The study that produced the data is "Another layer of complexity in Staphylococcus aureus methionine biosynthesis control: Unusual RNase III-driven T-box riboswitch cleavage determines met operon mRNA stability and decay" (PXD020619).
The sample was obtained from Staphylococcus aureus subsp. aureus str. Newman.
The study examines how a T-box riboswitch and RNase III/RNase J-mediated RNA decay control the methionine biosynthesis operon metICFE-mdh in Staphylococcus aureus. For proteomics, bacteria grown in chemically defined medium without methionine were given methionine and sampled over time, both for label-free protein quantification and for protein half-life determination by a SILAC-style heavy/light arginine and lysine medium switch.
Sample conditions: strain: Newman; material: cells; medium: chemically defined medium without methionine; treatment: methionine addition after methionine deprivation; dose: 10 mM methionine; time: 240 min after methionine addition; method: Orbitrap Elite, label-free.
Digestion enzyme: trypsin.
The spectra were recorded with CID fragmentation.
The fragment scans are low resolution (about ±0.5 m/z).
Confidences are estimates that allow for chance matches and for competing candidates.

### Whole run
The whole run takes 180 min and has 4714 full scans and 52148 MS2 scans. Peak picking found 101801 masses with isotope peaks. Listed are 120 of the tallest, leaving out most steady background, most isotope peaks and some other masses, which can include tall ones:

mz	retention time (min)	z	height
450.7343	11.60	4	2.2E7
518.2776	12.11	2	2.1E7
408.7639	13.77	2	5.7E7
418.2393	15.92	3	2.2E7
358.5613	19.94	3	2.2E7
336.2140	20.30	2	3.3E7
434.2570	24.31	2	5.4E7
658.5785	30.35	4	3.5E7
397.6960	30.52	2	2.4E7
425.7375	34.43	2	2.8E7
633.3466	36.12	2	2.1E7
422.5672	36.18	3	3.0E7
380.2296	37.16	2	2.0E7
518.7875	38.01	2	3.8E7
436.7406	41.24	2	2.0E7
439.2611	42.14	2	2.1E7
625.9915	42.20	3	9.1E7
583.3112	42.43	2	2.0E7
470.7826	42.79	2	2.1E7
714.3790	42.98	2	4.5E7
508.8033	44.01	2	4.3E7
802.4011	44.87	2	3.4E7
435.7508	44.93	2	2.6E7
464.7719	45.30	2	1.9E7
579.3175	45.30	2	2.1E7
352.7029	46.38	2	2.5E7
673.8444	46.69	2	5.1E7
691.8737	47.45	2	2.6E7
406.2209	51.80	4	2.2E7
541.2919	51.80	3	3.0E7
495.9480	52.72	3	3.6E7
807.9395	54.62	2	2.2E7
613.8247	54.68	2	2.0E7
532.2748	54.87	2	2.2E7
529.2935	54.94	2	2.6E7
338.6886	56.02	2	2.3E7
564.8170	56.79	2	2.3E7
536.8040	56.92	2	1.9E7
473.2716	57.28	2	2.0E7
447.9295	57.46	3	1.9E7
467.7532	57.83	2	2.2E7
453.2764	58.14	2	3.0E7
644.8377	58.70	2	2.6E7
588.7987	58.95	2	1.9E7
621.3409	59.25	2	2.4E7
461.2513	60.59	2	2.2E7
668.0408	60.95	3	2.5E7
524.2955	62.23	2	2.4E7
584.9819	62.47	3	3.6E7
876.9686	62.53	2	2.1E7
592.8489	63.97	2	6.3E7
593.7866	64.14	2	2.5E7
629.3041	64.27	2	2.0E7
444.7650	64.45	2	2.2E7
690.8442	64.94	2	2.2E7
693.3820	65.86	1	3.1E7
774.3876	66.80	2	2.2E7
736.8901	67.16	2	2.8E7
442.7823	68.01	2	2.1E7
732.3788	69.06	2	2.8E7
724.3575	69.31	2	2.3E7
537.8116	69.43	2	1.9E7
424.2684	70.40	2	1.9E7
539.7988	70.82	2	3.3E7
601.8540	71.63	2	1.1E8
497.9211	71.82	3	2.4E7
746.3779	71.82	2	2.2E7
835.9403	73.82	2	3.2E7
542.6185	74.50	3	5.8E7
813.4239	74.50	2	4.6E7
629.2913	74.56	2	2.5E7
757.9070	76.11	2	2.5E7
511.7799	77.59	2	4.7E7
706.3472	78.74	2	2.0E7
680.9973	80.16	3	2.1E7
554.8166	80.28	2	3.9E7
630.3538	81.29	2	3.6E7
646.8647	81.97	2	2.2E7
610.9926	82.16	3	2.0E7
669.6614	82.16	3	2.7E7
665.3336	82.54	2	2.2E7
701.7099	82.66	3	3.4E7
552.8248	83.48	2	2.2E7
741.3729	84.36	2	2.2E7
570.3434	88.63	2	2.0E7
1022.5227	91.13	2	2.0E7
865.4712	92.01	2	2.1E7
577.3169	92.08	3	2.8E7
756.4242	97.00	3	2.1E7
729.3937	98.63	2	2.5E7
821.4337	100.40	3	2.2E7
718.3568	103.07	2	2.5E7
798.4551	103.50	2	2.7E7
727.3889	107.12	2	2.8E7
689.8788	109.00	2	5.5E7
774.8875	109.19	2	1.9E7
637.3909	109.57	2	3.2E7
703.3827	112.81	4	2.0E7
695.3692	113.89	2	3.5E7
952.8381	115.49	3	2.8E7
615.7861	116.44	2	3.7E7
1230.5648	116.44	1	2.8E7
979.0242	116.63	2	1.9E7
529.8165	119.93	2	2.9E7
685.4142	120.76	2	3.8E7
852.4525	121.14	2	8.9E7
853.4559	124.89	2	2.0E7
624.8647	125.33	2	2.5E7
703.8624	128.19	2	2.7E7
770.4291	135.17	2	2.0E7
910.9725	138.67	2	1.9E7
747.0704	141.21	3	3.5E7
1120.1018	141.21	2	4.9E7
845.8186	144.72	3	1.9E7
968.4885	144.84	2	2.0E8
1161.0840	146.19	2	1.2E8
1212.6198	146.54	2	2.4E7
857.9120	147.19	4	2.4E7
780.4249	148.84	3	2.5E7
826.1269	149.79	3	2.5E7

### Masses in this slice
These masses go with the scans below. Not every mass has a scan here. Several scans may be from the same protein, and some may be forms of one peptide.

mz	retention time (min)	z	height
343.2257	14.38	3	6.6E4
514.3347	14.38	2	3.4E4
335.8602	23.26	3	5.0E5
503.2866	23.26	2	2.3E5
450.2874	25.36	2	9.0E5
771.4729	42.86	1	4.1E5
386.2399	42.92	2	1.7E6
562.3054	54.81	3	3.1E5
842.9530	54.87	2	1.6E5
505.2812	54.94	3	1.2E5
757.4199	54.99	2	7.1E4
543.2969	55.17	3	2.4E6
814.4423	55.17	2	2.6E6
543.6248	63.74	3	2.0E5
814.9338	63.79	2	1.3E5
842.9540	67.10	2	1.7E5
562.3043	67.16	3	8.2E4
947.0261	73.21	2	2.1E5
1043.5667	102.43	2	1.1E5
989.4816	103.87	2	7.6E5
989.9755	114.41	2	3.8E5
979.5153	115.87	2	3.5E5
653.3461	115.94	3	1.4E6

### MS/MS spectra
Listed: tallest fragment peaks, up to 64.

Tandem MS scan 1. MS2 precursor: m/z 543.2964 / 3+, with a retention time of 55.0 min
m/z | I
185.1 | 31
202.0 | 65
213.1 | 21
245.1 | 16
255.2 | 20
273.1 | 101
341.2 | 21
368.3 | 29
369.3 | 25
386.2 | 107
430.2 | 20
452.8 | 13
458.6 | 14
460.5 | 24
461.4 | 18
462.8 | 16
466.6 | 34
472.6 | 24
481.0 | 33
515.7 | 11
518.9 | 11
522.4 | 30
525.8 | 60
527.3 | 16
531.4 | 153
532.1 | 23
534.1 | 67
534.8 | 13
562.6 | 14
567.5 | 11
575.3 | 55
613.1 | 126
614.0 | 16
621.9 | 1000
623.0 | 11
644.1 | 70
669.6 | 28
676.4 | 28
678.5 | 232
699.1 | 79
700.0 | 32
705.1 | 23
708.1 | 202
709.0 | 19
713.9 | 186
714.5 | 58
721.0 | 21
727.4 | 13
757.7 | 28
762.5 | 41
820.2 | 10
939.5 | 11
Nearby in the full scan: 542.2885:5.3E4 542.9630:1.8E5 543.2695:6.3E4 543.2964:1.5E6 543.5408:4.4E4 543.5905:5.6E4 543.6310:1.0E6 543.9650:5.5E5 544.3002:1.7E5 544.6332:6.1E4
What each peak is:
676.4: y6
621.9: y11^2
678.5: y12^2
713.9: y13^2
202.0: b2
273.1: b3
386.2: b4
613.1: y11-18^2
185.1: b2-17
255.2: b3-18
368.3: b4-18
Top hit: NSAIPLKDLTNTNAR (confidence 99%)

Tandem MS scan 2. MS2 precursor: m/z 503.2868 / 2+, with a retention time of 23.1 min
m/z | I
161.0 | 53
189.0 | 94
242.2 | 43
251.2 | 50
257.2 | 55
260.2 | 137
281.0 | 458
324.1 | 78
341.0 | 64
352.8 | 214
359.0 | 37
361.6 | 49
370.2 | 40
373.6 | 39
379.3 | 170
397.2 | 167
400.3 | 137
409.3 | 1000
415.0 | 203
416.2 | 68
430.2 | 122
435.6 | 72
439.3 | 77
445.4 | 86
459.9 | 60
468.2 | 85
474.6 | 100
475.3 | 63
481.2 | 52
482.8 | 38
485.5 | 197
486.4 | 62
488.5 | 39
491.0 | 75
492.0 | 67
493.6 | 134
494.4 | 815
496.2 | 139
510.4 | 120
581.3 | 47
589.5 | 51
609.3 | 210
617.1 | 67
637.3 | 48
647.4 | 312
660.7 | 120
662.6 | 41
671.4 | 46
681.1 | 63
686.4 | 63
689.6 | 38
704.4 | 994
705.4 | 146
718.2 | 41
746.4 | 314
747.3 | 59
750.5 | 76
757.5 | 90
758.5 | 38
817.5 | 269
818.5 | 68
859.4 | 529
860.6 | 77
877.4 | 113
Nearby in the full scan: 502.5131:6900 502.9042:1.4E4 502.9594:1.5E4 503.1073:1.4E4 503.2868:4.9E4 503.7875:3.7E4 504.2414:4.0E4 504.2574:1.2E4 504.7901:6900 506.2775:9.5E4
What each peak is:
260.2: y2
397.2: y3
510.4: y4
647.4: y5
704.4: y6
352.8: y6^2
817.5: y7
409.3: y7^2
189.0: b2
496.2: b5
609.3: b6
746.4: b7
859.4: b8
430.2: b8^2
242.2: y2-18
686.4: y6-18
161.0: a2
468.2: a5
581.3: a6
494.4: precursor-18^2
705.4: y6 iso1
747.3: b7 iso1
818.5: y7 iso1
860.6: b8 iso1
Top hit: GMIGHLHLK (confidence 99%)

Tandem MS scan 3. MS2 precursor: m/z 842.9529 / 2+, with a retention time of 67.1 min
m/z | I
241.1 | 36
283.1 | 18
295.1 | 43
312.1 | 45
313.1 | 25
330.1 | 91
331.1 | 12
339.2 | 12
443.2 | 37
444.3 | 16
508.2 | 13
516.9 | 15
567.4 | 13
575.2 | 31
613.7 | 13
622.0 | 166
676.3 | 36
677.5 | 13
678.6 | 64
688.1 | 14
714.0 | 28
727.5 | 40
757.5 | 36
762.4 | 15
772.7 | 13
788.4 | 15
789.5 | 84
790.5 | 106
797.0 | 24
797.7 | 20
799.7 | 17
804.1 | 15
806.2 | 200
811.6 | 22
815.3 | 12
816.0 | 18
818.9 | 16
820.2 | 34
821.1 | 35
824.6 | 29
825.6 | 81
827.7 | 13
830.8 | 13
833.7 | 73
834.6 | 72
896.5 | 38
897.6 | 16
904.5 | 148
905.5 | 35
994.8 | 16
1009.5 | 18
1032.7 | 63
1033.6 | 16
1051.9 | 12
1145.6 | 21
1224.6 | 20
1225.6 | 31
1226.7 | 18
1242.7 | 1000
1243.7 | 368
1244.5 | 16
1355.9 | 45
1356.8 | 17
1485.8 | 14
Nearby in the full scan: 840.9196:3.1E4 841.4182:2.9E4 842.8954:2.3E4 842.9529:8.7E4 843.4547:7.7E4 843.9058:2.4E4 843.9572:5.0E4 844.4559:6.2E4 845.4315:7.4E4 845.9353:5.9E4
Compared with scan 1, the neutral mass is about 57.02 Da heavier. The peaks in common include that scan's y6, y11^2, y12^2 and y13^2. Moved by the same mass: that scan's b3 to 330.1.
What each peak is:
575.2: y5
676.3: y6
789.5: y7
904.5: y8
1032.7: y9
1145.6: y10
1242.7: y11
622.0: y11^2
1355.9: y12
678.6: y12^2
714.0: y13^2
757.5: y14^2
330.1: b3
896.5: b8
1224.6: b11
1225.6: y11-17
241.1: b2-18
312.1: b3-18
677.5: y6 iso1
897.6: b8 iso1
905.5: y8 iso1
1033.6: y9 iso1
1226.7: y11-17 iso1
1243.7: y11 iso1
1356.8: y12 iso1
Top hit: (+57.02)-NSAIPLKDLTNTNAR (confidence 85%)

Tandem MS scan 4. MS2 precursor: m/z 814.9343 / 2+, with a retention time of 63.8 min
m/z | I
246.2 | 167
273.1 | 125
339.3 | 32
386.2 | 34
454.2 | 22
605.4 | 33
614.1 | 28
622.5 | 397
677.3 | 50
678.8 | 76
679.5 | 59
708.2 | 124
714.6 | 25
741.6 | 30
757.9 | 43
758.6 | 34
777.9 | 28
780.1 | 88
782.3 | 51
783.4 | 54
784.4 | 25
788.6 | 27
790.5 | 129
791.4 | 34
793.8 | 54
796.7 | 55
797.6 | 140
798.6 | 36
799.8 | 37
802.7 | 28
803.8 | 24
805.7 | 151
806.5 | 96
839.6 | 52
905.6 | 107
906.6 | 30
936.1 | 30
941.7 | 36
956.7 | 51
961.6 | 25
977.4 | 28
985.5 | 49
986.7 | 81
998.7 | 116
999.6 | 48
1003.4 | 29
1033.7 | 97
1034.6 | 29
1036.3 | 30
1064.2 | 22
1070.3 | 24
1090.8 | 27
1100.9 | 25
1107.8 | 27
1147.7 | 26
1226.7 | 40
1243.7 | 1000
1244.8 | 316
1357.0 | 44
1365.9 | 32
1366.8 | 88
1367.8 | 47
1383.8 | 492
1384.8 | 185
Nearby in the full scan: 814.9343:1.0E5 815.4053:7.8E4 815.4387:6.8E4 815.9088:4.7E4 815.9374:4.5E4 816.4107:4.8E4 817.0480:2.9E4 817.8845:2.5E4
What each peak is:
246.2: y2
677.3: y6
790.5: y7
905.6: y8
1033.7: y9
1243.7: y11
622.5: y11^2
1357.0: y12
714.6: y13^2
273.1: b3
386.2: b4
839.6: b8
1383.8: b13
1226.7: y11-17
1365.9: b13-18
1366.8: b13-17
805.7: precursor-18^2
791.4: y7 iso1
906.6: y8 iso1
1034.6: y9 iso1
1244.8: y11 iso1
1367.8: b13-17 iso1
1384.8: b13 iso1
Top hit: NSAIPLKDLTNTN(+0.98)AR (confidence 99%)

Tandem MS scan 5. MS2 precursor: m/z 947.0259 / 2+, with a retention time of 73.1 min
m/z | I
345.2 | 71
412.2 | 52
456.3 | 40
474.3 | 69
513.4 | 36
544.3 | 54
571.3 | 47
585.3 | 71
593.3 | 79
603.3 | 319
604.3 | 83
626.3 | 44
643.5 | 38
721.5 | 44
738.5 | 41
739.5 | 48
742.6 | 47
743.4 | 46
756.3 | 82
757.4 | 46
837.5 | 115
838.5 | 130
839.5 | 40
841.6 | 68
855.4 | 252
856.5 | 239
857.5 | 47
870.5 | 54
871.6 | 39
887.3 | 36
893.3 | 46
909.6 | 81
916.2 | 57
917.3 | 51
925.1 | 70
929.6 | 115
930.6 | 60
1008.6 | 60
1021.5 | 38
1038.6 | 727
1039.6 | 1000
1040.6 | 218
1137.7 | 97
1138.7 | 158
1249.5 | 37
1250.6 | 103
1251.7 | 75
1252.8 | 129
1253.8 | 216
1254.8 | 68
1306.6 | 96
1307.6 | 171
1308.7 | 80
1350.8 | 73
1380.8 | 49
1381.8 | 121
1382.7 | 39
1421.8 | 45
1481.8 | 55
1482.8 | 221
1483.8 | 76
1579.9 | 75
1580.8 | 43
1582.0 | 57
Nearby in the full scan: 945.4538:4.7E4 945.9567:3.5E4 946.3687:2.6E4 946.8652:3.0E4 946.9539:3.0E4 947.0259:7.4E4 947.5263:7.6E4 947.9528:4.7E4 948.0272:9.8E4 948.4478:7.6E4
What each peak is:
544.3: y6
643.5: y7
742.6: y8
870.5: y10
1038.6: y12
1137.7: y13
1252.8: y14
1380.8: y15
1481.8: y16
412.2: b5
513.4: b6
756.3: b8
855.4: b9
1250.6: b14
456.3: y5-17
626.3: y7-17
1021.5: y12-17
738.5: b8-18
837.5: b9-18
838.5: b9-17
757.4: b8 iso1
839.5: b9-17 iso1
1251.7: b14 iso1
Top hit: AGAIVTQDVPAGAVVAGTPAK (confidence 99%)

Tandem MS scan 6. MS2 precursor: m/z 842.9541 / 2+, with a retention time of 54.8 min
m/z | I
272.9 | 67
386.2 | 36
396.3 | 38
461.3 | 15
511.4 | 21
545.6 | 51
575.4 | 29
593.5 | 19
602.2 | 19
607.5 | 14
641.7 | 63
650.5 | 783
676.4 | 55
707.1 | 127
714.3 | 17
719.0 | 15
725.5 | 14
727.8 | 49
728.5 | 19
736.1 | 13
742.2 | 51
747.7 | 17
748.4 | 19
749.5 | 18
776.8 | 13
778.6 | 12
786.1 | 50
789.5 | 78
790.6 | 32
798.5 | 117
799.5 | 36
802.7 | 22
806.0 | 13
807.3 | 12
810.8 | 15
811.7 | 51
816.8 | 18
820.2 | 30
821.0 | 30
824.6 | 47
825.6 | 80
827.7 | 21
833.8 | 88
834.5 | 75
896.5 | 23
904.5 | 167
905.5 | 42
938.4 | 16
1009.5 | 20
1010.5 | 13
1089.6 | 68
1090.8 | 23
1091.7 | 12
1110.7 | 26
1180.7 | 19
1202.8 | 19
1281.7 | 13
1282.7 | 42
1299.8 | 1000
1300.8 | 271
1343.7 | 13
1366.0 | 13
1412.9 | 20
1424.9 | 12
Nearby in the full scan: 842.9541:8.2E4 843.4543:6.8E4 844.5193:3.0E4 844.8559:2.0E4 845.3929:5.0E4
Same precursor as scan 3, but 12 min earlier. A modification may sit on another residue here, which would move the fragments between the two sites. Shared peaks include scan 3's b8, y5, y6, y7 and y8.
What each peak is:
575.4: y5
676.4: y6
789.5: y7
904.5: y8
1089.6: y9
545.6: y9^2
1299.8: y11
650.5: y11^2
1412.9: y12
707.1: y12^2
786.1: y14^2
386.2: b4
896.5: b8
1110.7: b10
1282.7: y11-17
833.8: precursor-18^2
790.6: y7 iso1
905.5: y8 iso1
1090.8: y9 iso1
1300.8: y11 iso1
Top hit: NSAIPLK(+57.02)DLTNTNAR (confidence 90%)

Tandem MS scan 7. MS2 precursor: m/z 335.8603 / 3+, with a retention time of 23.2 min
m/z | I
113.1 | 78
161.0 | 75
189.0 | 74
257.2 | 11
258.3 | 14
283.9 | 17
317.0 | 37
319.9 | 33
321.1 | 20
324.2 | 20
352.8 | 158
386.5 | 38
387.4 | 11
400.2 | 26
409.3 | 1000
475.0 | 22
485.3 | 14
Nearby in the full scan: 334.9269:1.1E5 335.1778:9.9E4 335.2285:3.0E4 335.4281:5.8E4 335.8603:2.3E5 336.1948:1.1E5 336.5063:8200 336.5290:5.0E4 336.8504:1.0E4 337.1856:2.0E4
The same neutral mass as scan 2, at another charge and at about the same time. Shared peaks include that scan's b2, y6^2 and y7^2.
What each peak is:
324.2: y5^2
352.8: y6^2
409.3: y7^2
475.0: y8^2
317.0: y8^3
189.0: b2
161.0: a2
Top hit: GMIGHLHLK (confidence 99%)

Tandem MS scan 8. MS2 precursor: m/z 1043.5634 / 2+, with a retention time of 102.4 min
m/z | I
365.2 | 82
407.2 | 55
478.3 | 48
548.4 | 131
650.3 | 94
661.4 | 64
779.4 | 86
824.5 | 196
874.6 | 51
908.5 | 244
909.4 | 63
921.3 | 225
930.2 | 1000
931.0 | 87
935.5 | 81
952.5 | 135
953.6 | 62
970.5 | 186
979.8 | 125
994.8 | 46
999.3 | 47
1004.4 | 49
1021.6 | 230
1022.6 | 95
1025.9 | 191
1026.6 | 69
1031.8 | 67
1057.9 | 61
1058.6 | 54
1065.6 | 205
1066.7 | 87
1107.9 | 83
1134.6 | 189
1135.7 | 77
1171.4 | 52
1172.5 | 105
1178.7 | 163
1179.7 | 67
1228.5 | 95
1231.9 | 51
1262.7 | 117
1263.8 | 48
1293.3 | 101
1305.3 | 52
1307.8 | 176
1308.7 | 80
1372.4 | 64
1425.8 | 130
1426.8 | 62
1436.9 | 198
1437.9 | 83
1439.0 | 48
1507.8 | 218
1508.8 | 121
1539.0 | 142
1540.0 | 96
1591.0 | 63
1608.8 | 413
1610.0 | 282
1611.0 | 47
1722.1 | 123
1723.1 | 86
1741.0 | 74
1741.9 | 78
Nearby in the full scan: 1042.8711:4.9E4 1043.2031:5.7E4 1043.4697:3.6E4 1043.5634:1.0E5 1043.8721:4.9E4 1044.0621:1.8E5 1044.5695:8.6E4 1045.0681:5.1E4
What each peak is:
548.4: y5
661.4: y6
824.5: y7
952.5: y8
1065.6: y9
1178.7: y10
1307.8: y11
1436.9: y12
1507.8: y13
1608.8: y14
1722.1: y15
930.2: y16^2
365.2: b3
478.3: b4
650.3: b6
779.4: b7
908.5: b8
1021.6: b9
1134.6: b10
1262.7: b11
1425.8: b12
1539.0: b13
1741.0: b15
935.5: y8-17
1591.0: y14-18
921.3: y16-18^2
909.4: b8 iso1
953.6: y8 iso1
1022.6: b9 iso1
1066.7: y9 iso1
1135.7: b10 iso1
1179.7: y10 iso1
1263.8: b11 iso1
1308.7: y11 iso1
1426.8: b12 iso1
1437.9: y12 iso1
1508.8: y13 iso1
1540.0: b13 iso1
1610.0: y14 iso1
1723.1: y15 iso1
1741.9: b15 iso1
Top hit: VQHLTAEEIIQYISDAKK (confidence 99%)

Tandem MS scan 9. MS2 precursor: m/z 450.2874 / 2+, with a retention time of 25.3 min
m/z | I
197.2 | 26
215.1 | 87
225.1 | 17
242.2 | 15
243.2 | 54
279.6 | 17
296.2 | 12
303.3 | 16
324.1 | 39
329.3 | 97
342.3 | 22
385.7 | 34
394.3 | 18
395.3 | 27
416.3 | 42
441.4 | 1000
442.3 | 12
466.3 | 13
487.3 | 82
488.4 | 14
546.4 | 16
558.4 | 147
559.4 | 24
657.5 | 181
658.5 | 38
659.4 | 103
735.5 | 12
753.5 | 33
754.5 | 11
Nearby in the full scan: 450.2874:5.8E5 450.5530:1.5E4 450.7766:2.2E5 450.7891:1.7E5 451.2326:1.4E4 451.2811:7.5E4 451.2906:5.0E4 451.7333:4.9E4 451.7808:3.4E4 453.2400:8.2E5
What each peak is:
303.3: y2
416.3: y3
487.3: y4
558.4: y5
657.5: y6
329.3: y6^2
385.7: y7^2
243.2: b2
342.3: b3
753.5: b7
324.1: b3-18
395.3: b4-18
466.3: b5-18
735.5: b7-18
215.1: a2
441.4: precursor-18^2
488.4: y4 iso1
559.4: y5 iso1
658.5: y6 iso1
754.5: b7 iso1
Top hit: EIVAALRK (confidence 99%)

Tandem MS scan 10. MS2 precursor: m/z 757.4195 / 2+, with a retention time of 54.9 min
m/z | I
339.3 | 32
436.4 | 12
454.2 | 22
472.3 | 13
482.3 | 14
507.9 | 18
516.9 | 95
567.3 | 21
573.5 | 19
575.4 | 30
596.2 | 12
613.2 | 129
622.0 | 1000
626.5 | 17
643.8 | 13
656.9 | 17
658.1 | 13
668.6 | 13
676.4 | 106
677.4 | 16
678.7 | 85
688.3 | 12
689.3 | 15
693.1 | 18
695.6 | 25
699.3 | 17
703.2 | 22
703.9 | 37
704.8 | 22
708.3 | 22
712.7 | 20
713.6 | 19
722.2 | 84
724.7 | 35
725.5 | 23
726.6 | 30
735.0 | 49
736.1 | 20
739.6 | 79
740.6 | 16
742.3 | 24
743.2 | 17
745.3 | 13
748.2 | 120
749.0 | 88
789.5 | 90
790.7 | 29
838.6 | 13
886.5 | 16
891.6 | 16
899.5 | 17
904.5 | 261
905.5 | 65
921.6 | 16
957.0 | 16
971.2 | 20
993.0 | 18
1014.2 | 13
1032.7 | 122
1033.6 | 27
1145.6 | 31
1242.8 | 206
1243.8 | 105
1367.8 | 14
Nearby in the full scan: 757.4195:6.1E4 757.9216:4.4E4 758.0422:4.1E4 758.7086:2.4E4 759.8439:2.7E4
Compared with scan 1, this peptide measures about 114.04 Da lighter. The peaks in common include that scan's y6, y11^2 and y12^2.
What each peak is:
575.4: y5
676.4: y6
789.5: y7
904.5: y8
1032.7: y9
516.9: y9^2
1145.6: y10
1242.8: y11
622.0: y11^2
678.7: y12^2
725.5: b7
708.3: b7-17
454.2: a5
748.2: precursor-18^2
677.4: y6 iso1
790.7: y7 iso1
905.5: y8 iso1
1033.6: y9 iso1
1243.8: y11 iso1
Top hit: SAIPLKDLTNTNAR (confidence 99%)

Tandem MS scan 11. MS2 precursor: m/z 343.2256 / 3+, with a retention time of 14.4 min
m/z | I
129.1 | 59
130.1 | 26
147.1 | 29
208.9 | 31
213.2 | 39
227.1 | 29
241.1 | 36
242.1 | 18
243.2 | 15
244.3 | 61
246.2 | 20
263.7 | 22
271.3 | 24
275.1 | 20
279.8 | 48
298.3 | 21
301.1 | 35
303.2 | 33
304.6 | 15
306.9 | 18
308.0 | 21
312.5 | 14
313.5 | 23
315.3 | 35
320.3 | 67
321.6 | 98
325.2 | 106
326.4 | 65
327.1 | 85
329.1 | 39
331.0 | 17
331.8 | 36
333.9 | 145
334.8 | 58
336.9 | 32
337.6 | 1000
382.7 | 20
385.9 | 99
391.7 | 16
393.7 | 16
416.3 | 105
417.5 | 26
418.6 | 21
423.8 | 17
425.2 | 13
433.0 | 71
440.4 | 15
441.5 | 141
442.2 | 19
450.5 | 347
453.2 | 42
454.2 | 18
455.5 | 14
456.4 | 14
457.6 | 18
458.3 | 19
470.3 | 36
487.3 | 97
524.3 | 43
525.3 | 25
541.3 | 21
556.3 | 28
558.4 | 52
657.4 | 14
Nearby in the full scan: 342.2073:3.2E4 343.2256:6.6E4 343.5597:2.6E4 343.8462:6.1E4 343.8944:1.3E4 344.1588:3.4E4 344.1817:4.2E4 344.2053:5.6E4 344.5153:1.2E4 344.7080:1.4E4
Against scan 9, this peptide measures about 128.09 Da heavier. Shared peaks include that scan's y2, y3, y4, y5 and y7^2. Shifted by that mass: scan 9's b3 to 470.3 (b4 here).
What each peak is:
147.1: y1
303.2: y2
416.3: y3
487.3: y4
244.3: y4^2
558.4: y5
279.8: y5^2
385.9: y7^2
450.5: y8^2
470.3: b4
541.3: b5
441.5: b8^2 or y8-18^2
337.6: precursor-18^3
417.5: y3 iso1
Top hit: KEIVAALRK (confidence 99%)

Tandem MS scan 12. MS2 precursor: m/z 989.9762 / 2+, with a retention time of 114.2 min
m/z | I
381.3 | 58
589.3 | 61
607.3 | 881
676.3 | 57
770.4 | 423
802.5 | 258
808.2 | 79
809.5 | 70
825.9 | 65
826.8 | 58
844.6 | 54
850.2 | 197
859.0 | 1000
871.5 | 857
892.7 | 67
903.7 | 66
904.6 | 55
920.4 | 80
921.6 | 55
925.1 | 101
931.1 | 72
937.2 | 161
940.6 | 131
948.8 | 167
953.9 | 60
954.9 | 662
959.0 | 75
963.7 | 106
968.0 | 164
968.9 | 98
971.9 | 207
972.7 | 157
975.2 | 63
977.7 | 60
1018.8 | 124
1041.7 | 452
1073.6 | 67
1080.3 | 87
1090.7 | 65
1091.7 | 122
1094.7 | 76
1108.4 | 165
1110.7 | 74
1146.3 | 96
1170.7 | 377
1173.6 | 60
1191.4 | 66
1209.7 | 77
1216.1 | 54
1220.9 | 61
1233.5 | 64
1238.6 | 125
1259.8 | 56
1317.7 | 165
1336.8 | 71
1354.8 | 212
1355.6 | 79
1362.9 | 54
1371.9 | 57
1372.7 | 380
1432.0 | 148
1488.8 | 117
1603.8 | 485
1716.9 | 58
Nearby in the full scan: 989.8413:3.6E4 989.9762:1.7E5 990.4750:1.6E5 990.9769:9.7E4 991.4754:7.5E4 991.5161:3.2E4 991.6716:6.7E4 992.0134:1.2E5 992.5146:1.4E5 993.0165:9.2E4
What each peak is:
381.3: y3
607.3: y5
770.4: y6
871.5: y7
1041.7: y9
1170.7: y10
1317.7: y11
1432.0: y12
1488.8: y13
1603.8: y14
802.5: y14^2
1716.9: y15
859.0: y15^2
940.6: y16^2
809.5: b7
1209.7: b11
1372.7: b12
850.2: y15-18^2
920.4: b8-18
977.7: b9-18
1090.7: b10-18
1091.7: b10-17
1354.8: b12-18
Top hit: VYLN(+0.98)GNFEGITYPESFK (confidence 98%)

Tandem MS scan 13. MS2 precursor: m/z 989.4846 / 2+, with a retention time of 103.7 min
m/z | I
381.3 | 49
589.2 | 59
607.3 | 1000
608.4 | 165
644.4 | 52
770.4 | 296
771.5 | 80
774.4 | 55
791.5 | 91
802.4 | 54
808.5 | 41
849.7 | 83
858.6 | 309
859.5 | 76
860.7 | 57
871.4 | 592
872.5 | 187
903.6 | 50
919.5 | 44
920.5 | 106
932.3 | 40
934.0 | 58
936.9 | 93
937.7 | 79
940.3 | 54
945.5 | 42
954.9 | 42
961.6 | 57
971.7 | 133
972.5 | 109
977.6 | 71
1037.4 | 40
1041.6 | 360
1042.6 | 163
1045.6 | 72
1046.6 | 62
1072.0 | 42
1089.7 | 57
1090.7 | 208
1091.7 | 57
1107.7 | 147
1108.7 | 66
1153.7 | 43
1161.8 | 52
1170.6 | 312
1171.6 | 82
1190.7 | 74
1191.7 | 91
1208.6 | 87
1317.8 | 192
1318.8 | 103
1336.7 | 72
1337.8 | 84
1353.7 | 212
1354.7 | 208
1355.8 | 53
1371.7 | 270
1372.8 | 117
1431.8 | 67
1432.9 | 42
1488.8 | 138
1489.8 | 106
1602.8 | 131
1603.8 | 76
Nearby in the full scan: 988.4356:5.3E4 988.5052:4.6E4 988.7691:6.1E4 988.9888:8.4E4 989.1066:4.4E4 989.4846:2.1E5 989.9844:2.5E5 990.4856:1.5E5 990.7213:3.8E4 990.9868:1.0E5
Against scan 12, the neutral mass is about 0.98 Da lighter. Recurring here: scan 12's y6, y7, y9, y10, y11, y12, y13 and y15^2.
What each peak is:
381.3: y3
607.3: y5
770.4: y6
871.4: y7
1041.6: y9
1170.6: y10
1317.8: y11
1431.8: y12
1488.8: y13
1602.8: y14
858.6: y15^2
808.5: b7
937.7: b8
1107.7: b10
1208.6: b11
1371.7: b12
1153.7: y10-17
644.4: b6-17
791.5: b7-17
919.5: b8-18
920.5: b8-17
977.6: b9-17
1089.7: b10-18
1090.7: b10-17
1190.7: b11-18
1191.7: b11-17
1353.7: b12-18
608.4: y5 iso1
771.5: y6 iso1
872.5: y7 iso1
1042.6: y9 iso1
1091.7: b10-17 iso1
1108.7: b10 iso1
1171.6: y10 iso1
1318.8: y11 iso1
1372.8: b12 iso1
1432.9: y12 iso1
1489.8: y13 iso1
1603.8: y14 iso1
Top hit: VYLNGNFEGITYPESFK (confidence 99%)

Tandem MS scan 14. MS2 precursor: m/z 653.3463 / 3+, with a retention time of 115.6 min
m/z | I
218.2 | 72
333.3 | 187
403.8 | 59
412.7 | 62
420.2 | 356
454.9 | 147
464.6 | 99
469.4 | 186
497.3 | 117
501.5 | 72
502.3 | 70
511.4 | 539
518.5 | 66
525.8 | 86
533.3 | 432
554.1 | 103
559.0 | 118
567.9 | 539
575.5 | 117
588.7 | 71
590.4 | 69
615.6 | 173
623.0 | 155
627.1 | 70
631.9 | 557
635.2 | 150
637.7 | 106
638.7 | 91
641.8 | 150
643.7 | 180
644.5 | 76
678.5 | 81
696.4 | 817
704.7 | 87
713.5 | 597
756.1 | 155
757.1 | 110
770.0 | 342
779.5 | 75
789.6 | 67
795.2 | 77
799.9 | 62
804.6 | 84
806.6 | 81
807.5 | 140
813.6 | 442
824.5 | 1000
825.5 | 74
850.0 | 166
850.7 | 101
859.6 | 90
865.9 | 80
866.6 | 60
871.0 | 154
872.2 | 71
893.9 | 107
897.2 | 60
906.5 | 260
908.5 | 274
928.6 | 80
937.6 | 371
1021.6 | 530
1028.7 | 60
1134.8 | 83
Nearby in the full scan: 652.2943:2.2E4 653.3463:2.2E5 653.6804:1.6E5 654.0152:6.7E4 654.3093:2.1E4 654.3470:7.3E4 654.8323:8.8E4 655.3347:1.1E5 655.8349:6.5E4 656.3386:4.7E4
Relative to scan 8, this peptide measures about 128.10 Da lighter. Shared peaks include scan 8's b7, b8, b9 and b10. Moved by the same mass: scan 8's y5 to 420.2 (y4 here), y6 to 533.3 (y5 here), y7 to 696.4 (y6 here), y8 to 824.5 (y7 here), y9 to 937.6 (y8 here).
What each peak is:
218.2: y2
333.3: y3
420.2: y4
533.3: y5
696.4: y6
824.5: y7
412.7: y7^2
937.6: y8
469.4: y8^2
525.8: y9^2
590.4: y10^2
865.9: y15^2
779.5: b7
908.5: b8
454.9: b8^2
1021.6: b9
511.4: b9^2
1134.8: b10
567.9: b10^2
631.9: b11^2
713.5: b12^2
770.0: b13^2
813.6: b14^2
871.0: b15^2
906.5: b16^2
678.5: y6-18
806.6: y7-18
807.5: y7-17
559.0: b10-18^2
623.0: b11-18^2
804.6: b14-18^2
825.5: y7 iso1
Top hit: VQHLTAEEIIQYISDAK (confidence 99%)

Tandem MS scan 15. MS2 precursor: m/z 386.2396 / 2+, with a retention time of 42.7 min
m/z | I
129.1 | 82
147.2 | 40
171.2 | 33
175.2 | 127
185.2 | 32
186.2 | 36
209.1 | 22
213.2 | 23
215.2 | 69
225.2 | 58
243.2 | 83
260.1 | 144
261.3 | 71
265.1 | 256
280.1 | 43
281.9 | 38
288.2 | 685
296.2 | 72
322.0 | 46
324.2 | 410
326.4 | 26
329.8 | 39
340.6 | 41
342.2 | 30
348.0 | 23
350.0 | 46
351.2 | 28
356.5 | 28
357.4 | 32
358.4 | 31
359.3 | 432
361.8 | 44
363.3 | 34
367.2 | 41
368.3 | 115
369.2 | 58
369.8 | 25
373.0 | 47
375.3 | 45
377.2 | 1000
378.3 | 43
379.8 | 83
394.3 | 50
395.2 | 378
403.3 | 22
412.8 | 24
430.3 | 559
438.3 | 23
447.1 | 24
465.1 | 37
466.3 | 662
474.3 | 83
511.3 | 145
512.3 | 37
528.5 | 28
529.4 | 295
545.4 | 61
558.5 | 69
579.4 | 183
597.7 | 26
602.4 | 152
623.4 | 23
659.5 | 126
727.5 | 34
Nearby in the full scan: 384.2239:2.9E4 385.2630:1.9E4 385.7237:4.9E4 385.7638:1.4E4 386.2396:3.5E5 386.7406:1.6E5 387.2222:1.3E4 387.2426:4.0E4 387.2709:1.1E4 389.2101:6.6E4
Compared with scan 9, the neutral mass is about 128.10 Da lighter. Recurring here: scan 9's b2. Shifted by that mass: that scan's y2 to 175.2 (y1 here), y3 to 288.2 (y2 here), y4 to 359.3 (y3 here), y5 to 430.3 (y4 here), y6 to 529.4 (y5 here).
What each peak is:
175.2: y1
288.2: y2
359.3: y3
430.3: y4
529.4: y5
265.1: y5^2
243.2: b2
511.3: y5-18
225.2: b2-18
324.2: b3-18
395.2: b4-18
466.3: b5-18
579.4: b6-18
215.2: a2
377.2: precursor-18^2
Top hit: EIVAALR (confidence 99%)

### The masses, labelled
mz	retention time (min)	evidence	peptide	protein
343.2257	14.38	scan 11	KEIVAALRK	dapH
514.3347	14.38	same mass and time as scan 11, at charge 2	KEIVAALRK	dapH
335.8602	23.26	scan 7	GMIGHLHLK	Bleomycin resistance protein (A0A0H3KF41)
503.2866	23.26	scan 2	GMIGHLHLK	Bleomycin resistance protein (A0A0H3KF41)
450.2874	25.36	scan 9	EIVAALRK	dapH
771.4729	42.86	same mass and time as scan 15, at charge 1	EIVAALR	dapH
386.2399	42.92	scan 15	EIVAALR	dapH
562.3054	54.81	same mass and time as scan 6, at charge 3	NSAIPLK(+57.02)DLTNTNAR	dapH
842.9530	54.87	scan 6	NSAIPLK(+57.02)DLTNTNAR	dapH
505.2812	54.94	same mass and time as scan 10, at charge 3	SAIPLKDLTNTNAR	dapH
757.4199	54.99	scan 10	SAIPLKDLTNTNAR	dapH
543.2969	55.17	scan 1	NSAIPLKDLTNTNAR	dapH
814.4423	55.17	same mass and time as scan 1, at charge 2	NSAIPLKDLTNTNAR	dapH
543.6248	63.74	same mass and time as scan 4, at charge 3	NSAIPLKDLTNTN(+0.98)AR	dapH
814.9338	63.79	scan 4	NSAIPLKDLTNTN(+0.98)AR	dapH
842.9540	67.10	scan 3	(+57.02)-NSAIPLKDLTNTNAR	dapH
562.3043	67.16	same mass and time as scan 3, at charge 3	(+57.02)-NSAIPLKDLTNTNAR	dapH
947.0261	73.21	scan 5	AGAIVTQDVPAGAVVAGTPAK	dapH
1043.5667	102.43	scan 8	VQHLTAEEIIQYISDAKK	dapH
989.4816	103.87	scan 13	VYLNGNFEGITYPESFK	dapH
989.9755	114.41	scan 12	VYLN(+0.98)GNFEGITYPESFK	dapH
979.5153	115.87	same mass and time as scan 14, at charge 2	VQHLTAEEIIQYISDAK	dapH
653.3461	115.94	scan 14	VQHLTAEEIIQYISDAK	dapH

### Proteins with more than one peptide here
- Scans 1, 3, 4, 5, 6, 8, 9, 10, 11, 12, 13, 14 and 15: 9 peptides of 2,3,4,5-tetrahydropyridine-2,6-dicarboxylate N-acetyltransferase (dapH, Q9EZ10). These scans cover residues 2-19, 25-41, 80-94, 195-215 and 228-236 of its 239 residues.